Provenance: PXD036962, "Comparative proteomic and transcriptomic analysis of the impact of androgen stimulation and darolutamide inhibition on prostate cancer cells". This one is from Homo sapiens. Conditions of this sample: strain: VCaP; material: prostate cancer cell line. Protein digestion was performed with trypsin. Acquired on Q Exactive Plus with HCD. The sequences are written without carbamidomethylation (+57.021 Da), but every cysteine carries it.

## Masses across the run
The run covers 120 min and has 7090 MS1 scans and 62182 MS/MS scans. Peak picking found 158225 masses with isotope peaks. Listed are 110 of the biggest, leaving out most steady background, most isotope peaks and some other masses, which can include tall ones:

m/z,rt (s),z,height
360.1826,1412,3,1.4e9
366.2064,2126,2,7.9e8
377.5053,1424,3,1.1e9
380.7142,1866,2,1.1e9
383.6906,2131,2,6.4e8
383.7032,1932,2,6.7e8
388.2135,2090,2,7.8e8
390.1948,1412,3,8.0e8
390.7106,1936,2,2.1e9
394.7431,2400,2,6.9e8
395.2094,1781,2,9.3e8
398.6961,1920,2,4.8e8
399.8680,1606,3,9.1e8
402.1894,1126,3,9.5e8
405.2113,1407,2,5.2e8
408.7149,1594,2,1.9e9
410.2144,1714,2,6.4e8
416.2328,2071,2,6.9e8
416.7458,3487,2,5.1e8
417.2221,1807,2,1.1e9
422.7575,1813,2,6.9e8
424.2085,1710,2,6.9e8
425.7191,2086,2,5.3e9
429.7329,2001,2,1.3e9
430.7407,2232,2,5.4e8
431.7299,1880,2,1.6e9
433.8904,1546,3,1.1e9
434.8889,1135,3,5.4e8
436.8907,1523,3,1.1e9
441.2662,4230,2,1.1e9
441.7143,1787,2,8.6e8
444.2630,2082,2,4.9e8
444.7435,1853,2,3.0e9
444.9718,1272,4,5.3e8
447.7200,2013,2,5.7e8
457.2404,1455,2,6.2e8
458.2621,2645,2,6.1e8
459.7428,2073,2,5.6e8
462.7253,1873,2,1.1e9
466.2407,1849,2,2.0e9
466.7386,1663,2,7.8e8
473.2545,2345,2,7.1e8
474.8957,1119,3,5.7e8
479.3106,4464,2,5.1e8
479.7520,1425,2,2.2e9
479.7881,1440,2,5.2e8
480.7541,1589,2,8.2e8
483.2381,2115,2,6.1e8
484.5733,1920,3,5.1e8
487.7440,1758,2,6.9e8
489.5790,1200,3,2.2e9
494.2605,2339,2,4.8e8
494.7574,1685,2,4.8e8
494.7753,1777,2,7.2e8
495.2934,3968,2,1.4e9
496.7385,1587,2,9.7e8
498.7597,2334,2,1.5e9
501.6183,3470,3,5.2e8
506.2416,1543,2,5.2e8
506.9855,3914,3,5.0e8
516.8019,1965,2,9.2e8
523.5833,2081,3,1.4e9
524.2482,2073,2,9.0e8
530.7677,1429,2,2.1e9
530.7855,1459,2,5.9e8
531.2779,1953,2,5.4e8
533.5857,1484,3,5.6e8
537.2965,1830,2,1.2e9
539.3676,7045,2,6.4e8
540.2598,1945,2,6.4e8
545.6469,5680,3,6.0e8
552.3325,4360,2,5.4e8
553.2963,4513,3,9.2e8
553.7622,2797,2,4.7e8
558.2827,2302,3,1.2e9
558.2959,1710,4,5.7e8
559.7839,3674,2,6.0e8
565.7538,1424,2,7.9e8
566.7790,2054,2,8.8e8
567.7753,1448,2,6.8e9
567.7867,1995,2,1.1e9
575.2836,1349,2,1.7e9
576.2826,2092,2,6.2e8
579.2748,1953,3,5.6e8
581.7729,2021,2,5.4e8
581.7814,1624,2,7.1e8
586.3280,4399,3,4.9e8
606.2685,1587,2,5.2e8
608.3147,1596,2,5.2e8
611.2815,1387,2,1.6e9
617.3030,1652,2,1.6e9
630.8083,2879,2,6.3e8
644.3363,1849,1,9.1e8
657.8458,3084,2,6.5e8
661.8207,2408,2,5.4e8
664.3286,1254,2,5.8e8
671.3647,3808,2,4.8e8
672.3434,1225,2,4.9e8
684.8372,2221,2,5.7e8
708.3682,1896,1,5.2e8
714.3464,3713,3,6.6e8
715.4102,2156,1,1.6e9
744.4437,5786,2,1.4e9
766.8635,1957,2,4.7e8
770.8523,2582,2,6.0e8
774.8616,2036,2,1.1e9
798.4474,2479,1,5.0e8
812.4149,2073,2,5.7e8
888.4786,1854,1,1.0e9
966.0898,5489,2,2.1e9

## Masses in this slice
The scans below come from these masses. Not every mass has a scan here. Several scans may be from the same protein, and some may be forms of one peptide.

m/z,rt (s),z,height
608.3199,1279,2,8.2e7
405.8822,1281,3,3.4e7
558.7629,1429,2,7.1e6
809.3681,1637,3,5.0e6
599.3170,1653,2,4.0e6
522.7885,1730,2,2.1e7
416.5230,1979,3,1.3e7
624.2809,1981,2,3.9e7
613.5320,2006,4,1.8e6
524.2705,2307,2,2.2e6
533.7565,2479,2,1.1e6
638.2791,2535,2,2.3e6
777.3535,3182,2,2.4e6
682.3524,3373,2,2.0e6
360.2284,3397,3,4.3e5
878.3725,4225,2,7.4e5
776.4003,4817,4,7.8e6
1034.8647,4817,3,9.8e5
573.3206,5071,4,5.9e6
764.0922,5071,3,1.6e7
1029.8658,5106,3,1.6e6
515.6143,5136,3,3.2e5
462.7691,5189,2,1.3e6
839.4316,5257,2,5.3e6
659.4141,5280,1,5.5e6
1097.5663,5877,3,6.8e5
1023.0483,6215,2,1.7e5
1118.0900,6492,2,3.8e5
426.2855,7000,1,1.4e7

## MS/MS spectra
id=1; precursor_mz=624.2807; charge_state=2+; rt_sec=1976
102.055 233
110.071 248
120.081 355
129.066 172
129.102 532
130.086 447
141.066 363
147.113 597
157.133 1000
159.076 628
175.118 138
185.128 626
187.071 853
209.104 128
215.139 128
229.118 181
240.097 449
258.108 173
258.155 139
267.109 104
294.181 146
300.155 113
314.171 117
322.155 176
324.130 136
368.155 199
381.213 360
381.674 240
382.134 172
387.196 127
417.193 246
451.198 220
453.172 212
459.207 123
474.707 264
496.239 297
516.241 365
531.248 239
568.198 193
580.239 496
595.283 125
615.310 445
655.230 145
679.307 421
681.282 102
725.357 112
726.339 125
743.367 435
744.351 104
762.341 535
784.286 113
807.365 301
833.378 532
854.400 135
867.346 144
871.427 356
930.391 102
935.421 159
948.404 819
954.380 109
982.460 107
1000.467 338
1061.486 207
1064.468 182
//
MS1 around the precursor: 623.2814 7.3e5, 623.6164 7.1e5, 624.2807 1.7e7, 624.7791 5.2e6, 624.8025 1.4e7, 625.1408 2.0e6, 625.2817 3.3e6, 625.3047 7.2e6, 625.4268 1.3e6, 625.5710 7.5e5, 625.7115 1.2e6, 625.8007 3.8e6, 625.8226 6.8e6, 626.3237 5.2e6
Marked peaks:
147.113 y1 +K
294.181 y2 +F
381.213 y3 +S
496.239 y4 +D
762.341 y6 +HE
381.674 y6 2+
833.378 y7 +A
417.193 y7 2+
948.404 y8 +D
474.707 y8 2+
1061.486 y9 +I
531.248 y9 2+
187.071 b2 +GE
300.155 b3 +I
867.346 b8
954.380 b9 +S
129.102 y1-H2O
130.086 y1-NH3
930.391 y8-H2O
159.076 a2
209.104 internal-AH
229.118 internal-ID
267.109 internal-HE
324.130 internal-DAH
382.134 internal-HED
453.172 internal-DAHE
102.055 E immonium
110.071 H immonium
120.081 F immonium
Candidate sequences:
1. GEIDAHEDSFK | firm
Looks chimeric with: ALEQQVEEM(+15.99)R, 2+, precursor 624.80. Ions: y1 175.118, b2 185.128, b3 314.171, y2 322.155, y3 451.198, y4 580.239, y5 679.307, y6 807.365, y7 935.421, y8 1064.468

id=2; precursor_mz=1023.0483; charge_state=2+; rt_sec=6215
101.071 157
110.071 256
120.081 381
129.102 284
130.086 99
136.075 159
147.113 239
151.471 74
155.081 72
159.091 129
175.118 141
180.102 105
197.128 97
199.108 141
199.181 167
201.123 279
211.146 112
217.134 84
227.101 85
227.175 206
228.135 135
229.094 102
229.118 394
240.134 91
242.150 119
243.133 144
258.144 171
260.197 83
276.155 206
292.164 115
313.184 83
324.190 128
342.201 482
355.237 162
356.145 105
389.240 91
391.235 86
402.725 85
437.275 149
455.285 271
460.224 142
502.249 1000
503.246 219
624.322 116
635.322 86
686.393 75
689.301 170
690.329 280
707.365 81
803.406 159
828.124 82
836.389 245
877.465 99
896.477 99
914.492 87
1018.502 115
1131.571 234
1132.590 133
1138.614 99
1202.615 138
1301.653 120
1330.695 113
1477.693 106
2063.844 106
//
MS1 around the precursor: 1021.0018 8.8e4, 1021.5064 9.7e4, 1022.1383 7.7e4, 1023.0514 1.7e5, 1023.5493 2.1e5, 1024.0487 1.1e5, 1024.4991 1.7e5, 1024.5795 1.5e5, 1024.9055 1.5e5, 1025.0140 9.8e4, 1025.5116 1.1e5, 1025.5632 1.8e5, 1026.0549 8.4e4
Marked peaks:
147.113 y1 +K
276.155 y2 +E
502.249 y4 +PE
690.329 y6 +ST
803.406 y7 +L
1018.502 y9 +NT
1131.571 y10 +L
1202.615 y11 +A
1330.695 y12 +Q
1477.693 y13 +M(+15.99)
229.118 b2 +EV
342.201 b3 +L
455.285 b4 +L
914.492 b8
129.102 y1-H2O
130.086 y1-NH3
258.144 y2-H2O
324.190 b3-H2O
437.275 b4-H2O
896.477 b8-H2O
201.123 a2
199.108 internal-TP
199.181 internal-LL-CO
227.101 internal-PE
227.175 internal-LL
228.135 internal-LN
313.184 internal-QAL
356.145 internal-PEE
460.224 internal-LM(+15.99)QA
101.071 Q immonium
Candidate sequences:
1. EVLLLM(+15.99)QALNTLSTPEEK | firm

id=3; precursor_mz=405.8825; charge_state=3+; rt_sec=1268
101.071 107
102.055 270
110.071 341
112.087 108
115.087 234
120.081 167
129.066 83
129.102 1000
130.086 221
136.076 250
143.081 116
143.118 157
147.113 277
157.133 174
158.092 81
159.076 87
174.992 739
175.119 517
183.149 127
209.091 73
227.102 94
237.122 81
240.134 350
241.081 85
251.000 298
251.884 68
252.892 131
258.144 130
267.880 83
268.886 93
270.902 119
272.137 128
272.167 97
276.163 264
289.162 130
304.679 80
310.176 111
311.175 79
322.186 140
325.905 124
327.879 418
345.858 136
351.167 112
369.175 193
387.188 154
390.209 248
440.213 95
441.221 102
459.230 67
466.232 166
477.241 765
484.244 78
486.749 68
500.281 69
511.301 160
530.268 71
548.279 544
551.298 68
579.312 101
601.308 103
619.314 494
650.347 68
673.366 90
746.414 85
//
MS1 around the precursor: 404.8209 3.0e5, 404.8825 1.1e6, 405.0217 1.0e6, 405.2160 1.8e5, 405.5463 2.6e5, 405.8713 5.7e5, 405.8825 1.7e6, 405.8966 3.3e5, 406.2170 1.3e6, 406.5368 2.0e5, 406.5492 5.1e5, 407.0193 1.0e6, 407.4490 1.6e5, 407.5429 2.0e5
Marked peaks:
175.119 y1 +R
289.162 y2 +N
390.209 y3 +T
477.241 y4 +S
548.279 y5 +A
619.314 y6 +A
258.144 b2 +EK
387.188 b3 +E
484.244 b4 +P
158.092 y1-NH3
272.137 y2-NH3
459.230 y4-H2O
530.268 y5-H2O
601.308 y6-H2O
240.134 b2-H2O
369.175 b3-H2O
466.232 b4-H2O
579.312 b5-H2O
650.347 b6-H2O
102.055 a1
112.087 R-NH3 immonium
Candidate sequences:
1. EKEPIAASTNR | firm

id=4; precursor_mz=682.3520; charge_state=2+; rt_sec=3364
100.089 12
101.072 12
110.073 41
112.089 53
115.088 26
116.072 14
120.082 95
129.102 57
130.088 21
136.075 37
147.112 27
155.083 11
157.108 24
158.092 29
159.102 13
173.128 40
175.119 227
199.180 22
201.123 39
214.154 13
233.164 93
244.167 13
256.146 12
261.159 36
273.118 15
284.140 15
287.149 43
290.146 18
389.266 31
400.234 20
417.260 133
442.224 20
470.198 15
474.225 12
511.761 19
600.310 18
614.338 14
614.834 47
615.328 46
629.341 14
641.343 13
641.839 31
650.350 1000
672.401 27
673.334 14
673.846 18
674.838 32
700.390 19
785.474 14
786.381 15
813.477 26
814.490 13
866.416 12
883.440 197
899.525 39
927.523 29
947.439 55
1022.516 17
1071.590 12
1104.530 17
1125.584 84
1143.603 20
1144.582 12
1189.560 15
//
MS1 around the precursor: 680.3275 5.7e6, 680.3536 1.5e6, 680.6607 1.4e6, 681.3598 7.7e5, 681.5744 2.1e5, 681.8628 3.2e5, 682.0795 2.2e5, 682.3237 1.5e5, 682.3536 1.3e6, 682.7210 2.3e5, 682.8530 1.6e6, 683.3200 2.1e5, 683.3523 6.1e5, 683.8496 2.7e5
Marked peaks:
175.119 y1 +R
290.146 y2 +D
947.439 y7
474.225 y7 2+
261.159 b2 +LF
417.260 b3 +R
700.390 b5 +PW
813.477 b6 +L
927.523 b7 +N
157.108 y1-H2O
158.092 y1-NH3
273.118 y2-NH3
600.310 y5-CH4SO
883.440 y7-CH4SO
442.224 y7-CH4SO 2+
400.234 b3-NH3
1125.584 b9-CH4SO
233.164 a2
389.266 a3
672.401 a5
899.525 a7
650.350 prec-CH4SO 2+
120.082 F immonium
Candidate sequences:
1. LFRPWLNM(+15.99)DR | firm

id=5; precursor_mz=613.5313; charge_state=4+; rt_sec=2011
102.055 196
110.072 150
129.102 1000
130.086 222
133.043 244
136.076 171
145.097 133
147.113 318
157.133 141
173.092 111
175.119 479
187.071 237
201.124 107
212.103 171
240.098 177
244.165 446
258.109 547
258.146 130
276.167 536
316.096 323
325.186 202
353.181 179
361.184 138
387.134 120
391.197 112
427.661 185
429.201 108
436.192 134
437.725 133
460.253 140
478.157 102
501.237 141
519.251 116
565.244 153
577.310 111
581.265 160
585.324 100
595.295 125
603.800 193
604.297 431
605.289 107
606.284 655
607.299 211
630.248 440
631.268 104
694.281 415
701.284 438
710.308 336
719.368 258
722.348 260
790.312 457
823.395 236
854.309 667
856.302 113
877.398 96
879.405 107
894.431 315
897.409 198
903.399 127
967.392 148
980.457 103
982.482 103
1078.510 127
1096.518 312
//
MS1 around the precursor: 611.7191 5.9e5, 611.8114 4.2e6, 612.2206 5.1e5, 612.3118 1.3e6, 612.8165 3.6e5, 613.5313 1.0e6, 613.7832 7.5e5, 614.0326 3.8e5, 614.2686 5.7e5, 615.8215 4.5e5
Marked peaks:
175.119 y1 +R
276.167 y2 +T
391.197 y3 +D
519.251 y4 +Q
606.284 y5 +S
719.368 y6 +I
879.405 y7 +C
630.248 b6
701.284 b7 +A
897.409 b9 +PV
501.237 y4-H2O
102.055 E immonium
133.043 C(cam) immonium
Candidate sequences:
1. GREDGDAPVTKDETTCISQDTR | firm

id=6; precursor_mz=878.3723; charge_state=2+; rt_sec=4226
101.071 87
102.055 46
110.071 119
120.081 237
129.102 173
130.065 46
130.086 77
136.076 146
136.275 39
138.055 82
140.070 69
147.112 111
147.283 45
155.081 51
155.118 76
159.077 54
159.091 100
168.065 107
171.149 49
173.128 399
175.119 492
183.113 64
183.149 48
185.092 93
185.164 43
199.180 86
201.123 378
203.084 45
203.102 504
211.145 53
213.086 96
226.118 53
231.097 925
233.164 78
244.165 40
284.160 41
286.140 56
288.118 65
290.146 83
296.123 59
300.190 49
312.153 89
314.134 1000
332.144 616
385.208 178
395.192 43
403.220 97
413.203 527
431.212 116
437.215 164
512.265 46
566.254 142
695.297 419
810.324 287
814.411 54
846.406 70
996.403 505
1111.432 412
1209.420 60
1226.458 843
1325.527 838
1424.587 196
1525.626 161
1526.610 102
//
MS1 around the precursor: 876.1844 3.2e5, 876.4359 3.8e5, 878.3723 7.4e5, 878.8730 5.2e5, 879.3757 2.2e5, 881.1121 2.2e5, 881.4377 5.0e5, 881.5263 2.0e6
Marked peaks:
175.119 y1 +R
290.146 y2 +D
437.215 y3 +F
566.254 y4 +E
695.297 y5 +E
810.324 y6 +D
996.403 y7 +W
1111.432 y8 +D
1226.458 y9 +D
1325.527 y10 +V
1424.587 y11 +V
1525.626 y12 +T
231.097 b2 +TE
332.144 b3 +T
431.212 b4 +V
1209.420 y9-NH3
213.086 b2-H2O
314.134 b3-H2O
413.203 b4-H2O
512.265 b5-H2O
203.102 a2
403.220 a4
173.128 internal-TV-CO
183.113 internal-TV-H2O
201.123 internal-TV
300.190 internal-TVV
102.055 E immonium
120.081 F immonium
159.091 W immonium
Candidate sequences:
1. TETVVDDWDEEFDR | firm

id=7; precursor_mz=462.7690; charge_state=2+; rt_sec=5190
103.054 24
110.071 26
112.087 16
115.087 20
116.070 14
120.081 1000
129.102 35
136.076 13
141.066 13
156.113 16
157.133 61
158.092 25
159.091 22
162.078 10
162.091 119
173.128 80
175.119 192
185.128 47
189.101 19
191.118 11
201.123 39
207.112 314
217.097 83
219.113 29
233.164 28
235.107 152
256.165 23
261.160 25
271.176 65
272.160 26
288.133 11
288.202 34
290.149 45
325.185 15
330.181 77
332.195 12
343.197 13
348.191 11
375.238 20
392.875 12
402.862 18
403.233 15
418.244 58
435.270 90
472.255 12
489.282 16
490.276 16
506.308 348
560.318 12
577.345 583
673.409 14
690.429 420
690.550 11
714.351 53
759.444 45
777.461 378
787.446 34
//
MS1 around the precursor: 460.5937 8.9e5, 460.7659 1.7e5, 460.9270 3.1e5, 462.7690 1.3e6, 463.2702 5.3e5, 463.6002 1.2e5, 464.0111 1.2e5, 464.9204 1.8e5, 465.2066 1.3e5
Marked peaks:
175.119 y1 +R
288.202 y2 +L
435.270 y3 +F
506.308 y4 +A
577.345 y5 +A
690.429 y6 +L
777.461 y7 +S
235.107 b2 +FS
348.191 b3 +L
158.092 y1-NH3
271.176 y2-NH3
418.244 y3-NH3
489.282 y4-NH3
560.318 y5-NH3
673.409 y6-NH3
759.444 y7-H2O
217.097 b2-H2O
330.181 b3-H2O
472.255 b5-H2O
207.112 a2
157.133 internal-LA-CO
173.128 internal-SL-CO
185.128 internal-LA
191.118 internal-AF-CO
201.123 internal-SL
219.113 internal-AF
233.164 internal-FL-CO
256.165 internal-LAA
261.160 internal-FL
272.160 internal-SLA
290.149 internal-AAF
332.195 internal-AFL
343.197 internal-SLAA
403.233 internal-LAAF
112.087 R-NH3 immonium
120.081 F immonium
Candidate sequences:
1. FSLAAFLR | firm

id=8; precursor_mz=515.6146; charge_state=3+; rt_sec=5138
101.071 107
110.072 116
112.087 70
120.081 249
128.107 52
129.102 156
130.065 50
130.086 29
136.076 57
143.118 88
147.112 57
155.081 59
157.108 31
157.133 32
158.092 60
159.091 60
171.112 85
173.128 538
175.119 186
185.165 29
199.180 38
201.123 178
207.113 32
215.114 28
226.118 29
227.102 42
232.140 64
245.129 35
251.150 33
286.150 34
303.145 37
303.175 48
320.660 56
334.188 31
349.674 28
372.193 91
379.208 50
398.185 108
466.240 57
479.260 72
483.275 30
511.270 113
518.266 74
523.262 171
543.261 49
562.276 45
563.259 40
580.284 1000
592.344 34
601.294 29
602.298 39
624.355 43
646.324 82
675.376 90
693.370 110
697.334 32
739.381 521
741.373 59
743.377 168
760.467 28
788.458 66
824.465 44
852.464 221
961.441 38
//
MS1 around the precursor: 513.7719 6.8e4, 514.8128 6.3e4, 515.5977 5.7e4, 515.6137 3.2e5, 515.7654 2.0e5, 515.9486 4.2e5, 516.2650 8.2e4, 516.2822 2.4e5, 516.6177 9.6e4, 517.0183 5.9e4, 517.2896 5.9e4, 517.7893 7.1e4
Marked peaks:
175.119 y1 +R
232.140 y2 +G
379.208 y3 +F
466.240 y4 +S
523.262 y5 +G
580.284 y6 +G
693.370 y7 +I
398.185 b3 +M(+15.99)LH
511.270 b4 +L
624.355 b5 +L
739.381 b6 +D
852.464 b7 +I
483.275 b8 2+ +I
157.108 y1-H2O
158.092 y1-NH3
215.114 y2-NH3
562.276 y6-H2O
563.259 y6-NH3
334.188 b3-CH4SO
824.465 a7
143.118 internal-IG-CO
171.112 internal-IG
251.150 internal-LH
479.260 internal-HLLD
110.072 H immonium
112.087 R-NH3 immonium
120.081 F immonium
Candidate sequences:
1. M(+15.99)LHLLDIIGGSFGR | firm

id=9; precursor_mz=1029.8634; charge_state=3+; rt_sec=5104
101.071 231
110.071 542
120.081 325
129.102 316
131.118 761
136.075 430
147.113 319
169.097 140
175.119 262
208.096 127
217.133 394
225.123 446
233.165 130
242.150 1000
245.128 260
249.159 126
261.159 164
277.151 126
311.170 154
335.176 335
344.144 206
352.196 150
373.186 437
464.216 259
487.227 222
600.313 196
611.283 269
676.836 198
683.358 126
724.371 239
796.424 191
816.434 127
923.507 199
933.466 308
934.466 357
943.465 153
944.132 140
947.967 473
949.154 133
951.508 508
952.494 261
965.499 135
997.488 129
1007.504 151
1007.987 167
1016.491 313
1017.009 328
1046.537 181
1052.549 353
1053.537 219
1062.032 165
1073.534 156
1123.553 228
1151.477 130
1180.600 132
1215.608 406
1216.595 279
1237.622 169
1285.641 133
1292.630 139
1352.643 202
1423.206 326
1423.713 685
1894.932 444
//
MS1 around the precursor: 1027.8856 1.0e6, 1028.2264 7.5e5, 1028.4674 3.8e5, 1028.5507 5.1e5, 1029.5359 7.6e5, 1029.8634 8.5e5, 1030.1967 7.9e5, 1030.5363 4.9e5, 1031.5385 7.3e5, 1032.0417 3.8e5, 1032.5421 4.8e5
Marked peaks:
147.113 y1 +K
335.176 y3 +GM
464.216 y4 +E
611.283 y5 +F
724.371 y6 +L
965.499 y8 +LQ
1052.549 y9 +S
1215.608 y10 +Y
676.836 y11 2+ +H
1894.932 y17
947.967 y17 2+
1016.491 y18 2+ +H
1123.553 y20 2+ +TL
1237.622 y22 2+ +N(+0.98)L
1423.713 y25 2+ +PFQ
242.150 b2 +IQ
1062.032 b19 2+
129.102 y1-H2O
1007.504 y18-H2O 2+
1007.987 y18-NH3 2+
1292.630 y23-H2O 2+
225.123 b2-NH3
169.097 internal-PA
217.133 internal-PF-CO
233.165 internal-LF-CO
245.128 internal-PF
261.159 internal-LF
352.196 internal-TLH
373.186 internal-QPF
101.071 Q immonium
110.071 H immonium
120.081 F immonium
136.075 Y immonium
Candidate sequences:
1. IQPFQN(+0.98)LTLHPASSSLHYSLQLFEGMK | tentative

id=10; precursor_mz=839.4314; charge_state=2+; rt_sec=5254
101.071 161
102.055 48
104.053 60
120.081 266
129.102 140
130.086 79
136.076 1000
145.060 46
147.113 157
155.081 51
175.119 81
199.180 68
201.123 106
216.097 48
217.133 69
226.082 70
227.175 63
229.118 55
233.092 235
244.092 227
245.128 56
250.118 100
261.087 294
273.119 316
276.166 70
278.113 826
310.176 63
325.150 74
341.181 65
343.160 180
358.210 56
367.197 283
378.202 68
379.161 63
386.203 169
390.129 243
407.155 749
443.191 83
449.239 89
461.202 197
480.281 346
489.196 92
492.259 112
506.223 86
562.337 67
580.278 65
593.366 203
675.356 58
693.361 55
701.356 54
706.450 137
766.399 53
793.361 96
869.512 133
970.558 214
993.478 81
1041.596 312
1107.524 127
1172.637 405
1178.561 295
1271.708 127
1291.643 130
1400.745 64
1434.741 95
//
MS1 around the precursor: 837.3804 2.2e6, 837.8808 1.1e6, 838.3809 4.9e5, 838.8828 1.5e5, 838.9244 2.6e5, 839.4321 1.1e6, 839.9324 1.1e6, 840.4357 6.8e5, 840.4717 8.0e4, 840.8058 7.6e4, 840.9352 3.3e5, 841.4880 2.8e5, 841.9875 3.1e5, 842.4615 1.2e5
Marked peaks:
147.113 y1 +K
310.176 y2 +Y
367.197 y3 +G
480.281 y4 +L
593.366 y5 +L
706.450 y6 +L
869.512 y7 +Y
970.558 y8 +T
1041.596 y9 +A
1172.637 y10 +M
1271.708 y11 +V
1400.745 y12 +E
278.113 b2 +YN
407.155 b3 +E
506.223 b4 +V
129.102 y1-H2O
130.086 y1-NH3
261.087 b2-NH3
390.129 b3-NH3
489.196 b4-NH3
250.118 a2
379.161 a3
199.180 internal-LL-CO
201.123 internal-EV-CO
216.097 internal-NE-CO
226.082 internal-NE-H2O
227.175 internal-LL
229.118 internal-EV
244.092 internal-NE
325.150 internal-NEV-H2O
343.160 internal-NEV
378.202 internal-TYL
449.239 internal-ATYL
102.055 E immonium
104.053 M immonium
136.076 Y immonium
Candidate sequences:
1. YNEVMATYLLLGYK | firm

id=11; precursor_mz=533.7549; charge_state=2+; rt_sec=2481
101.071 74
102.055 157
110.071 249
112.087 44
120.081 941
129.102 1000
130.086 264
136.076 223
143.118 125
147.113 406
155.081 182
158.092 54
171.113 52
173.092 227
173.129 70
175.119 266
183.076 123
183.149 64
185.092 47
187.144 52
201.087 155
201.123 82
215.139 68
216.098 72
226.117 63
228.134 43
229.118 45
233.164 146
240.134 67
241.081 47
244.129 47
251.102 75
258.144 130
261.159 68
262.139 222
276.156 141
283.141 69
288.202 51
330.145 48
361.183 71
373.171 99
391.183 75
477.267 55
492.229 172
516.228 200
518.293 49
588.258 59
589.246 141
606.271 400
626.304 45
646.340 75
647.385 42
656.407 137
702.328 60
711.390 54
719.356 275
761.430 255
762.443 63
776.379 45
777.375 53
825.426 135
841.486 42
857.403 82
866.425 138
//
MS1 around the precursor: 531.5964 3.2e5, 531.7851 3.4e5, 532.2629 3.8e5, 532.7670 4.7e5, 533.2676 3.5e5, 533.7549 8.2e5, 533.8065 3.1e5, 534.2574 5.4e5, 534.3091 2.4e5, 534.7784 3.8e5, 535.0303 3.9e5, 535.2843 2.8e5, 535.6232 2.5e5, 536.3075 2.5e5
Marked peaks:
147.113 y1 +K
262.139 y2 +D
391.183 y3 +E
492.229 y4 +T
606.271 y5 +N
719.356 y6 +L
866.425 y7 +F
201.087 b2 +EA
129.102 y1-H2O
130.086 y1-NH3
244.129 y2-H2O
373.171 y3-H2O
588.258 y5-H2O
589.246 y5-NH3
702.328 y6-NH3
183.076 b2-H2O
330.145 b3-H2O
102.055 a1
173.092 a2
216.098 internal-NT
228.134 internal-LN
233.164 internal-FL-CO
261.159 internal-FL
120.081 F immonium
Candidate sequences:
1. EAFLNTEDK | firm

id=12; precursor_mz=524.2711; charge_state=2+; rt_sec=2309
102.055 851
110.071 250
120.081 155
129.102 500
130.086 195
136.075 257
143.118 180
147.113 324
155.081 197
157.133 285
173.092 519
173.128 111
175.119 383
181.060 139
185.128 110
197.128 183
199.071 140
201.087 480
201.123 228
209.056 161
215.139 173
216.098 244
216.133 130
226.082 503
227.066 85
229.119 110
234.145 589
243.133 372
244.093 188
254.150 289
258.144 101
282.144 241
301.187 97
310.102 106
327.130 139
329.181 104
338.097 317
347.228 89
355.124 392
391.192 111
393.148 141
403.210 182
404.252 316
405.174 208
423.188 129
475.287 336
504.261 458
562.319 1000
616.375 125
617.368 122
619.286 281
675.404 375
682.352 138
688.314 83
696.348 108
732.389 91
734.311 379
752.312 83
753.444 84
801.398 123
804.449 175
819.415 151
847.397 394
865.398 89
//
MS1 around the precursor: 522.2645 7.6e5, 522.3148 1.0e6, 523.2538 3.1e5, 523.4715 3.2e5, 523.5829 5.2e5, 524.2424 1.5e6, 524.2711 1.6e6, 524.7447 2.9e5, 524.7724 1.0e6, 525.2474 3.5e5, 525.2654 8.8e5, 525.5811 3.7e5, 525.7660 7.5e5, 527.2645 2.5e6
Marked peaks:
147.113 y1 +K
234.145 y2 +S
347.228 y3 +L
404.252 y4 +G
475.287 y5 +A
562.319 y6 +S
675.404 y7 +L
804.449 y8 +E
244.093 b2 +EN
129.102 y1-H2O
130.086 y1-NH3
216.133 y2-H2O
226.082 b2-H2O
227.066 b2-NH3
355.124 b3-H2O
102.055 a1
216.098 a2
258.144 internal-GLS
329.181 internal-LSAG
Candidate sequences:
1. ENELSAGLSK | firm
Looks chimeric with: AELDDTPMR, 2+, precursor 524.24. Ions: y1 175.119, b2 201.087, y3 403.210, y4 504.261, y5 619.286, y6 734.311, y7 847.397

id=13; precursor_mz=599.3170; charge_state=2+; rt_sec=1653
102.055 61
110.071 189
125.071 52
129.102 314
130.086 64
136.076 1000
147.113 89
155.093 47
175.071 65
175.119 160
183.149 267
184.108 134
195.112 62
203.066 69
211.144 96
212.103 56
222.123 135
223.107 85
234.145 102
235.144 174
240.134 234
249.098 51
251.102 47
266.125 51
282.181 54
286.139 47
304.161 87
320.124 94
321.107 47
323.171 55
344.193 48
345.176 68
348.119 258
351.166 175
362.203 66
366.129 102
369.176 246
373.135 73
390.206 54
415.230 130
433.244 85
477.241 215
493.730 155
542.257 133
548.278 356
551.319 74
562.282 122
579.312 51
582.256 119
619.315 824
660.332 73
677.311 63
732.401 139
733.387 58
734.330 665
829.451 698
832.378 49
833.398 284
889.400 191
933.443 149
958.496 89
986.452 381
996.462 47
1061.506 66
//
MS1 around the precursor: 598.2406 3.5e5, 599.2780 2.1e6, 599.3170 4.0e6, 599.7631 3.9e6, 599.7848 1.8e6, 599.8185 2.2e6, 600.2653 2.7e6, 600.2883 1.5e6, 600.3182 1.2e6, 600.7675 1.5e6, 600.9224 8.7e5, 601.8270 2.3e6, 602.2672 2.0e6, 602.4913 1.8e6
Relative to scan 3, the neutral mass is about 18.01 Da lighter. Recurring here: that scan's y1, y3, y4, y5 and y6. Moved by the same mass: that scan's b2 to 240.134, b3 to 369.176.
Marked peaks:
175.119 y1 +R
390.206 y3 +TN
477.241 y4 +S
548.278 y5 +A
619.315 y6 +A
732.401 y7 +I
829.451 y8 +P
415.230 y8 2+
958.496 y9 +E
240.134 b2 +E(-18.01)K
369.176 b3 +E
579.312 b5 +PI
222.123 b2-H2O
223.107 b2-NH3
351.166 b3-H2O
562.282 b5-NH3
551.319 a5
282.181 internal-PIA
102.055 E immonium
Candidate sequences:
1. E(-18.01)KEPIAASTNR | good

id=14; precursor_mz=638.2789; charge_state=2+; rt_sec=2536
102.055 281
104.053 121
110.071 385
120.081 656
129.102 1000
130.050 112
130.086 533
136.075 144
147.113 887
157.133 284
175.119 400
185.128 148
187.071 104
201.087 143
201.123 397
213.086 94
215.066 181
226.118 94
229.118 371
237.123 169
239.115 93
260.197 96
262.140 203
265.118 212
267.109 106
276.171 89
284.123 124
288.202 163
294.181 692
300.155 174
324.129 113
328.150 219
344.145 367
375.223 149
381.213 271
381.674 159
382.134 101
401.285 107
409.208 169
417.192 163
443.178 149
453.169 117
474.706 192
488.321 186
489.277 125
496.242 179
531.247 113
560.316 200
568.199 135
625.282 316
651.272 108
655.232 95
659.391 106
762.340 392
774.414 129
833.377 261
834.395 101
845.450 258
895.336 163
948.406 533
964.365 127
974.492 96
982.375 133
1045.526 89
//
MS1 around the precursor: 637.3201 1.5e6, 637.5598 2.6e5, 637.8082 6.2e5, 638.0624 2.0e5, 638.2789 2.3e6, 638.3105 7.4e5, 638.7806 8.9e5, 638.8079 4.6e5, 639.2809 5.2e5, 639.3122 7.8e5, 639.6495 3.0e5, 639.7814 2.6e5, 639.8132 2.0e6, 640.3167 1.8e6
Relative to scan 1, this peptide measures about 28.00 Da heavier. The peaks in common include scan 1's y4, y6, y6 2+, y7, y7 2+, y8, y8 2+ and y9 2+. Shifted by that mass: that scan's b2 to 215.066, b3 to 328.150, b8 to 895.336, b9 to 982.375.
Marked peaks:
147.113 y1 +K
294.181 y2 +F
381.213 y3 +S
496.242 y4 +D
625.282 y5 +E
762.340 y6 +H
381.674 y6 2+
833.377 y7 +A
417.192 y7 2+
948.406 y8 +D
474.706 y8 2+
531.247 y9 2+ +I
215.066 b2 +(+27.99)-GE
328.150 b3 +I
443.178 b4 +D
651.272 b6 +AH
895.336 b8 +ED
982.375 b9 +S
129.102 y1-H2O
130.086 y1-NH3
276.171 y2-H2O
964.365 b9-H2O
187.071 a2
300.155 a3
201.123 internal-ID-CO
229.118 internal-ID
239.115 internal-HE-CO
267.109 internal-HE
324.129 internal-DAH
382.134 internal-HED
453.169 internal-DAHE
102.055 E immonium
110.071 H immonium
120.081 F immonium
Candidate sequences:
1. (+27.99)-GEIDAHEDSFK | good

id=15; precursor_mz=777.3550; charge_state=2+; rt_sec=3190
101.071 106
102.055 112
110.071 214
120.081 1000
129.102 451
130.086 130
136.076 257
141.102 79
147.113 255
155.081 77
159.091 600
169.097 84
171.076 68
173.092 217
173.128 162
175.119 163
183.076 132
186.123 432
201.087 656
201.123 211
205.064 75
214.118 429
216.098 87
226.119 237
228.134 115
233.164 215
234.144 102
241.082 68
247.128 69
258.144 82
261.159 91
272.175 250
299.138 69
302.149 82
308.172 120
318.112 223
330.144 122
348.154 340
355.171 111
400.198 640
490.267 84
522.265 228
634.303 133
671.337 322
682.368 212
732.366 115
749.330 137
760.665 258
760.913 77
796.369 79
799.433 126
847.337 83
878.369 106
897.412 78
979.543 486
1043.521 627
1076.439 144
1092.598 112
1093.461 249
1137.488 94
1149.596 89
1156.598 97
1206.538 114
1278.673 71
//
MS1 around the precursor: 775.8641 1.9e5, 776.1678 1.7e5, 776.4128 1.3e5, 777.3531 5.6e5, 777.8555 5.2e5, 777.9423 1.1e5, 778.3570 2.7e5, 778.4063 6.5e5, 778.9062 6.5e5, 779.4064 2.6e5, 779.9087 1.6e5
Compared with scan 11, this peptide measures about 487.20 Da heavier. The peaks in common include that scan's b2. Moved by the same mass: scan 11's y1 to 634.303 (y6 here), y2 to 749.330 (y7 here), y3 to 878.369 (y8 here), y5 to 1093.461 (y10 here), y6 to 1206.538 (y11 here).
Marked peaks:
247.128 y2 +LD
634.303 y6
749.330 y7 +D
878.369 y8 +E
1093.461 y10 +NT
1206.538 y11 +L
201.087 b2 +EA
348.154 b3 +F
1076.439 y10-NH3
183.076 b2-H2O
330.144 b3-H2O
102.055 a1
173.092 a2
120.081 F immonium
Candidate sequences:
1. EAFLNTEDKGDSLD | firm

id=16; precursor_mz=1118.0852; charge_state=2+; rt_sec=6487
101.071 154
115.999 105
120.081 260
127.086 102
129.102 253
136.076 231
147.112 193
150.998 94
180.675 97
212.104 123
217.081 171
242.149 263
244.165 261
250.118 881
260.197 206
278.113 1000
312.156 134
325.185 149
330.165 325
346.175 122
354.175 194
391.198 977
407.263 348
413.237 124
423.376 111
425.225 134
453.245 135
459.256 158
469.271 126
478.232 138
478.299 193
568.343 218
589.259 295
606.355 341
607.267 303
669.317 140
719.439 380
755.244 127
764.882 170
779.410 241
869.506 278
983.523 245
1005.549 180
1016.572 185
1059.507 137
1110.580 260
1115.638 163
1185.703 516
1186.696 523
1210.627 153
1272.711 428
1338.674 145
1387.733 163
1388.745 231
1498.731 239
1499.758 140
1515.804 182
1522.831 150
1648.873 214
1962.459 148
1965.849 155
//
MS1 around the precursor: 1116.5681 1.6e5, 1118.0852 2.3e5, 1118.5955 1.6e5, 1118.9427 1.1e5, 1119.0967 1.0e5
Marked peaks:
147.112 y1 +K
260.197 y2 +L
407.263 y3 +F
478.299 y4 +A
606.355 y5 +Q
719.439 y6 +L
1185.703 y10
1272.711 y11 +S
1387.733 y12 +D
1515.804 y13 +Q
278.113 b2 +NY
391.198 b3 +I
478.232 b4 +S
607.267 b5 +E
129.102 y1-H2O
589.259 b5-H2O
1498.731 b13-H2O
250.118 a2
217.081 internal-SE
242.149 internal-IQ
312.156 internal-ISE-H2O
330.165 internal-ISE
354.175 internal-PQQ
101.071 Q immonium
120.081 F immonium
136.076 Y immonium
1186.696 y10 iso1
1388.745 y12 iso1
Candidate sequences:
1. NYISEIQDSPQQLLQAFLK | firm

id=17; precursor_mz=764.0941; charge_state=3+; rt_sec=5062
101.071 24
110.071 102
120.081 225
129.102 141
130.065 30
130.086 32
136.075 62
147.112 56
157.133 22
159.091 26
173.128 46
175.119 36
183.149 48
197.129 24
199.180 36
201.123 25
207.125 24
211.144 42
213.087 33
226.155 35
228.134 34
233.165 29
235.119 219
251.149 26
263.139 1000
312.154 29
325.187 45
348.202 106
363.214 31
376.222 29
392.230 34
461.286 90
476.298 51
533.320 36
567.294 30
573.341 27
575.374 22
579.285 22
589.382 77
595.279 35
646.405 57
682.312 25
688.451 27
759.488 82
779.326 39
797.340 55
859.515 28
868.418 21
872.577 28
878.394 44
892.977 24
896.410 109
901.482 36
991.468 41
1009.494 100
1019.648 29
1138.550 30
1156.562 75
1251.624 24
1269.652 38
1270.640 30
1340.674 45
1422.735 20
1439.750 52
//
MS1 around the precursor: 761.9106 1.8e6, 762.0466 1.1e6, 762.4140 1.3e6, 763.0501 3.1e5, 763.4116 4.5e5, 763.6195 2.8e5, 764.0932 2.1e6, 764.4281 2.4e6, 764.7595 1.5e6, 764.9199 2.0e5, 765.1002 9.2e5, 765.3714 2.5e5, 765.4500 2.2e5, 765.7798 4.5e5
Marked peaks:
263.139 y2 +PF
376.222 y3 +I
595.279 b5
682.312 b6 +S
797.340 b7 +D
896.410 b8 +V
1009.494 b9 +L
1156.562 b10 +F
1269.652 b11 +L
1340.674 b12 +A
1439.750 b13 +V
901.482 b16 2+ +KPH
213.087 b2-H2O
312.154 b3-H2O
779.326 b7-H2O
878.394 b8-H2O
1138.550 b10-H2O
1251.624 b11-H2O
1422.735 b13-NH3
868.418 a8
173.128 internal-TV-CO
183.149 internal-IP-CO
201.123 internal-TV
207.125 internal-PH-CO
211.144 internal-IP
226.155 internal-KP
228.134 internal-VQ
235.119 internal-PH
251.149 internal-HI
348.202 internal-PHI
363.214 internal-KPH
461.286 internal-PHII
476.298 internal-KPHI
101.071 Q immonium
110.071 H immonium
120.081 F immonium
Candidate sequences:
1. ETVQHSDVLFLAVKPHIIPF | firm

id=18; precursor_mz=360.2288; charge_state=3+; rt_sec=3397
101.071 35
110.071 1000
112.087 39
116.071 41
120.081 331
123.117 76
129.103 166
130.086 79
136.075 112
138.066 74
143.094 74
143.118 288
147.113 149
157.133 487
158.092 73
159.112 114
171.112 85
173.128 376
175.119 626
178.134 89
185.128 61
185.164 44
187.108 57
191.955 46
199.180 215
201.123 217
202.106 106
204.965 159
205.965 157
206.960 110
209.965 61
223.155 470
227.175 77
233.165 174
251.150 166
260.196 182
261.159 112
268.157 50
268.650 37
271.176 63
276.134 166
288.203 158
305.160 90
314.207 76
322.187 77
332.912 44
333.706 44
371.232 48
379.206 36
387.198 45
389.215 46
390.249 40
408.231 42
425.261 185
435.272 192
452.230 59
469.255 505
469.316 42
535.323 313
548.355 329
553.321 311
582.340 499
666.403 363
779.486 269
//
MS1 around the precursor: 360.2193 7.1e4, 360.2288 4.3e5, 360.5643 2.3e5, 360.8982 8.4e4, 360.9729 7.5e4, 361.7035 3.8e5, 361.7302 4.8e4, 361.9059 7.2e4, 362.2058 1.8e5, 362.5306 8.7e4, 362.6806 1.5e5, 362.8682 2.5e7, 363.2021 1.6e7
Marked peaks:
175.119 y1 +R
288.203 y2 +L
425.261 y3 +H
553.321 y4 +Q
666.403 y5 +I
333.706 y5 2+
779.486 y6 +L
390.249 y6 2+
187.108 b2 +VS
158.092 y1-NH3
271.176 y2-NH3
408.231 y3-NH3
268.650 y4-NH3 2+
159.112 a2
314.207 internal-SLL
379.206 internal-IQH
101.071 Q immonium
110.071 H immonium
112.087 R-NH3 immonium
Candidate sequences:
1. VSLLIQHLR | firm

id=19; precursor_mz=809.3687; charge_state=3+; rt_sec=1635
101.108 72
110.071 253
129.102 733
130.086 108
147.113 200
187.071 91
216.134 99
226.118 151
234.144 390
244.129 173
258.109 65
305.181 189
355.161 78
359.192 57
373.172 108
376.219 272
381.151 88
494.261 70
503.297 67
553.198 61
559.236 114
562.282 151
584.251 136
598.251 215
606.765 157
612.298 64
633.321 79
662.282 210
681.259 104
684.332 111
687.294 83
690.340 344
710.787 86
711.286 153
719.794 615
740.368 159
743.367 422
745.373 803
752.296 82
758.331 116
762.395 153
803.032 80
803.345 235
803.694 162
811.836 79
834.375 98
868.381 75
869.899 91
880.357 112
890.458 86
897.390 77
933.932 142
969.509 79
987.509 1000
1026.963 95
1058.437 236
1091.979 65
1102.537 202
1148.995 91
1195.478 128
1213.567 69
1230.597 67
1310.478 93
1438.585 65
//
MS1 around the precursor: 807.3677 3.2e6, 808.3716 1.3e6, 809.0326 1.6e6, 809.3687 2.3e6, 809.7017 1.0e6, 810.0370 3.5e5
Marked peaks:
147.113 y1 +K
933.932 y17 2+
1026.963 y19 2+ +AD
1148.995 y21 2+ +DE
130.086 y1-NH3
803.345 prec-NH3 3+
Candidate sequences:
1. QDEADAALQMITVSM(+15.99)QDASEQK as its M+1 isotope | speculative
2. QDEADAALQM(+15.99)ITVSMQDASEQK as its M+1 isotope | speculative
3. ADVMQKSSTCSFMYGELTDKK | speculative

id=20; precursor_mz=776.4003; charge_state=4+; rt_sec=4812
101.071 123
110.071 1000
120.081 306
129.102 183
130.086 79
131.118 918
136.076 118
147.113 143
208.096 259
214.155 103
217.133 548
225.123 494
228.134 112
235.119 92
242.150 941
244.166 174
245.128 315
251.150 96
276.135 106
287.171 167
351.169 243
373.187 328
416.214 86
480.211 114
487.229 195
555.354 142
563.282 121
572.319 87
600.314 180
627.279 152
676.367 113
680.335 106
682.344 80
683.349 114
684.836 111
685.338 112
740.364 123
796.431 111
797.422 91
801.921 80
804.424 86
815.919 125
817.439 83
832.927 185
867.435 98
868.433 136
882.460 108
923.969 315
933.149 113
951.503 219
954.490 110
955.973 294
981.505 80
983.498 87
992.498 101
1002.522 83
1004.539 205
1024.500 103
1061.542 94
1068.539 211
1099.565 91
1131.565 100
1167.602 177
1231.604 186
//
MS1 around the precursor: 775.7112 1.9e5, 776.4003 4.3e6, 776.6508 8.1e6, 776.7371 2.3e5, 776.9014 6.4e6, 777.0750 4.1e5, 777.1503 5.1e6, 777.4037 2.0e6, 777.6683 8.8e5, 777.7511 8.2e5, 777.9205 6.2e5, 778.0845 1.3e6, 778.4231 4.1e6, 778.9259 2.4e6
Marked peaks:
147.113 y1 +K
351.169 y3 +GM(+15.99)
480.211 y4 +E
627.279 y5 +F
740.364 y6 +L
981.505 y8 +LQ
1068.539 y9 +S
1231.604 y10 +Y
684.836 y11 2+ +H
955.973 y17 2+
1024.500 y18 2+ +H
1131.565 y20 2+ +TL
954.490 y25 3+
242.150 b2 +IQ
1061.542 b19 2+
129.102 y1-H2O
130.086 y1-NH3
287.171 y3-CH4SO
416.214 y4-CH4SO
563.282 y5-CH4SO
676.367 y6-CH4SO
804.424 y7-CH4SO
1004.539 y9-CH4SO
1167.602 y10-CH4SO
923.969 y17-CH4SO 2+
992.498 y18-CH4SO 2+
1099.565 y20-CH4SO 2+
225.123 b2-NH3
214.155 a2
217.133 internal-PF-CO
228.134 internal-NL
235.119 internal-HP
245.128 internal-PF
251.150 internal-LH
276.135 internal-FQ
373.187 internal-QPF
487.229 internal-PFQN
600.314 internal-PFQNL
101.071 Q immonium
110.071 H immonium
120.081 F immonium
136.076 Y immonium
685.338 y11 2+ iso1
Candidate sequences:
1. IQPFQNLTLHPASSSLHYSLQLFEGM(+15.99)K | firm

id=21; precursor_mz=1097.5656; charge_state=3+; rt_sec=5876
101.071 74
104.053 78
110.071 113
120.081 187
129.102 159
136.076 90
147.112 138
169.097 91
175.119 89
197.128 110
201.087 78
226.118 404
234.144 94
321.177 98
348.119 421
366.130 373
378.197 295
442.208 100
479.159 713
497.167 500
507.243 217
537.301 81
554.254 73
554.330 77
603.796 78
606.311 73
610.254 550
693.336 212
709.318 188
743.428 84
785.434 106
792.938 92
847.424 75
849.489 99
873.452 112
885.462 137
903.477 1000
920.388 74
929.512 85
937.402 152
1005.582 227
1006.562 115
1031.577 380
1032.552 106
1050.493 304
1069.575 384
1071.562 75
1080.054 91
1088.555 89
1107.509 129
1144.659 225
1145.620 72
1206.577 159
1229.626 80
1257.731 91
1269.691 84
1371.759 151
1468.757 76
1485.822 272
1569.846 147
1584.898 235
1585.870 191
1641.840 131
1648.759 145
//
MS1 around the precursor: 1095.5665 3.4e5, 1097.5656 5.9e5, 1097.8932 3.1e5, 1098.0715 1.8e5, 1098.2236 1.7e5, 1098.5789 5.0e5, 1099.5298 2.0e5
Marked peaks:
147.112 y1 +K
873.452 y7
1069.575 y9 +PV
1269.691 y11 +SL
1641.840 y14 +PQF
1107.509 b10
554.254 b10 2+
1206.577 b11 +V
603.796 b11 2+
129.102 y1-H2O
101.071 Q immonium
104.053 M immonium
110.071 H immonium
120.081 F immonium
Candidate sequences:
1. VHQVANSQDQVLEAEPQFSLPVFAFIM(+15.99)TK as its M+1 isotope | fair

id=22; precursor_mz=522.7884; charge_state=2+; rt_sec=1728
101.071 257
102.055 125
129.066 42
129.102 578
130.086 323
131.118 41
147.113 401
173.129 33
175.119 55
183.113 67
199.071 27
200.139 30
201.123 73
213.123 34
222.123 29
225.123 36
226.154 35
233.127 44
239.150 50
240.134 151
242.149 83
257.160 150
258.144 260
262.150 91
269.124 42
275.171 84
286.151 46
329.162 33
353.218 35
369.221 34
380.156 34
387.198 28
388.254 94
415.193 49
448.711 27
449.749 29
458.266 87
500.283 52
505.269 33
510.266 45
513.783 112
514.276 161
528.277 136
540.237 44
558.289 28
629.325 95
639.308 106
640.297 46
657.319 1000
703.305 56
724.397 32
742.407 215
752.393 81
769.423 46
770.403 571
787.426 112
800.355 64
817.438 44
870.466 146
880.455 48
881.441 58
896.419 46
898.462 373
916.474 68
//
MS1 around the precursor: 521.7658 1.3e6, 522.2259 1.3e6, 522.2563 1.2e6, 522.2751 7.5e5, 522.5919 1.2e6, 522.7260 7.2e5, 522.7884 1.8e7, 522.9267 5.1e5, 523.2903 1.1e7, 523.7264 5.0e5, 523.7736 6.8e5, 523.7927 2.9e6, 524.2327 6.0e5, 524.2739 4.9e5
Marked peaks:
147.113 y1 +K
275.171 y2 +Q
388.254 y3 +L
458.266 y7 2+
286.151 b2 +ER
415.193 b3 +E
528.277 b4 +L
657.319 b5 +E
329.162 b5 2+
770.403 b6 +L
898.462 b7 +Q
129.102 y1-H2O
130.086 y1-NH3
257.160 y2-H2O
258.144 y2-NH3
449.749 y7-NH3 2+
269.124 b2-NH3
510.266 b4-H2O
639.308 b5-H2O
640.297 b5-NH3
752.393 b6-H2O
880.455 b7-H2O
881.441 b7-NH3
102.055 a1
387.198 a3
500.283 a4
629.325 a5
742.407 a6
870.466 a7
513.783 prec-H2O 2+
514.276 prec-NH3 2+
242.149 internal-LQ
101.071 Q immonium
Candidate sequences:
1. ERELELQK | firm

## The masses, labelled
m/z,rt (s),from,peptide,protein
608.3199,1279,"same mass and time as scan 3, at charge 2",EKEPIAASTNR,SPTAN1
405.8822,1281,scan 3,EKEPIAASTNR,SPTAN1
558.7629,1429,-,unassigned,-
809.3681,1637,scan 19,QDEADAALQMITVSM(+15.99)QDASEQK as its M+1 isotope (only a guess),"DYNC2H1, if the peptide is right"
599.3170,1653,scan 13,E(-18.01)KEPIAASTNR,SPTAN1
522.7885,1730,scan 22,ERELELQK,SPTAN1
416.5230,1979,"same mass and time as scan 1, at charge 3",GEIDAHEDSFK,SPTAN1
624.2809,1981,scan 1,GEIDAHEDSFK,SPTAN1
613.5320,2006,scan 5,GREDGDAPVTKDETTCISQDTR,DIS3L2
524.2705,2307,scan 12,ENELSAGLSK,GMNN
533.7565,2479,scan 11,EAFLNTEDK,SPTAN1
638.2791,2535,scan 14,(+27.99)-GEIDAHEDSFK,SPTAN1
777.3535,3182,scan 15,EAFLNTEDKGDSLD,SPTAN1
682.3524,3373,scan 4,LFRPWLNM(+15.99)DR,BCAT2
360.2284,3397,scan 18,VSLLIQHLR,ZNF302
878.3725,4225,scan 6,TETVVDDWDEEFDR,USP36
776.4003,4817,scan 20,IQPFQNLTLHPASSSLHYSLQLFEGM(+15.99)K,BCAT2
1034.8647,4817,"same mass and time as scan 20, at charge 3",IQPFQNLTLHPASSSLHYSLQLFEGM(+15.99)K,BCAT2
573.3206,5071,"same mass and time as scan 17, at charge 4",ETVQHSDVLFLAVKPHIIPF,PYCR1
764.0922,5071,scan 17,ETVQHSDVLFLAVKPHIIPF,PYCR1
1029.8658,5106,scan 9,IQPFQN(+0.98)LTLHPASSSLHYSLQLFEGMK (uncertain),"BCAT2, if the peptide is right"
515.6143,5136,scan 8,M(+15.99)LHLLDIIGGSFGR,DYNC2H1
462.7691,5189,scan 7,FSLAAFLR,DYNC2H1
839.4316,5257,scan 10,YNEVMATYLLLGYK,MARK2
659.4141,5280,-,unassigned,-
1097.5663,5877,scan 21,VHQVANSQDQVLEAEPQFSLPVFAFIM(+15.99)TK as its M+1 isotope (uncertain),"METTL13, if the peptide is right"
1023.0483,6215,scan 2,EVLLLM(+15.99)QALNTLSTPEEK,TXLNG (or a close relative)
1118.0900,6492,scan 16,NYISEIQDSPQQLLQAFLK,DYNC2H1
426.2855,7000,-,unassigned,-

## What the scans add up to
- Scans 1, 3, 11, 13, 14, 15 and 22: 5 peptides of Spectrin alpha chain, non-erythrocytic 1 (SPTAN1, Q13813). These scans cover residues 408-418, 802-812, 1465-1478 and 2188-2195 of its 2472 residues.
- Scans 4 and 20: 2 peptides of Branched-chain-amino-acid aminotransferase, mitochondrial (BCAT2, O15382). These scans cover residues 80-106 and 117-126 of its 392 residues. Scan 9 may belong here too.
- Scans 7, 8 and 16: 3 peptides of Cytoplasmic dynein 2 heavy chain 1 (DYNC2H1, Q8NCM8). These scans cover residues 248-261, 405-423 and 3518-3525 of its 4307 residues. Scan 19 may belong here too.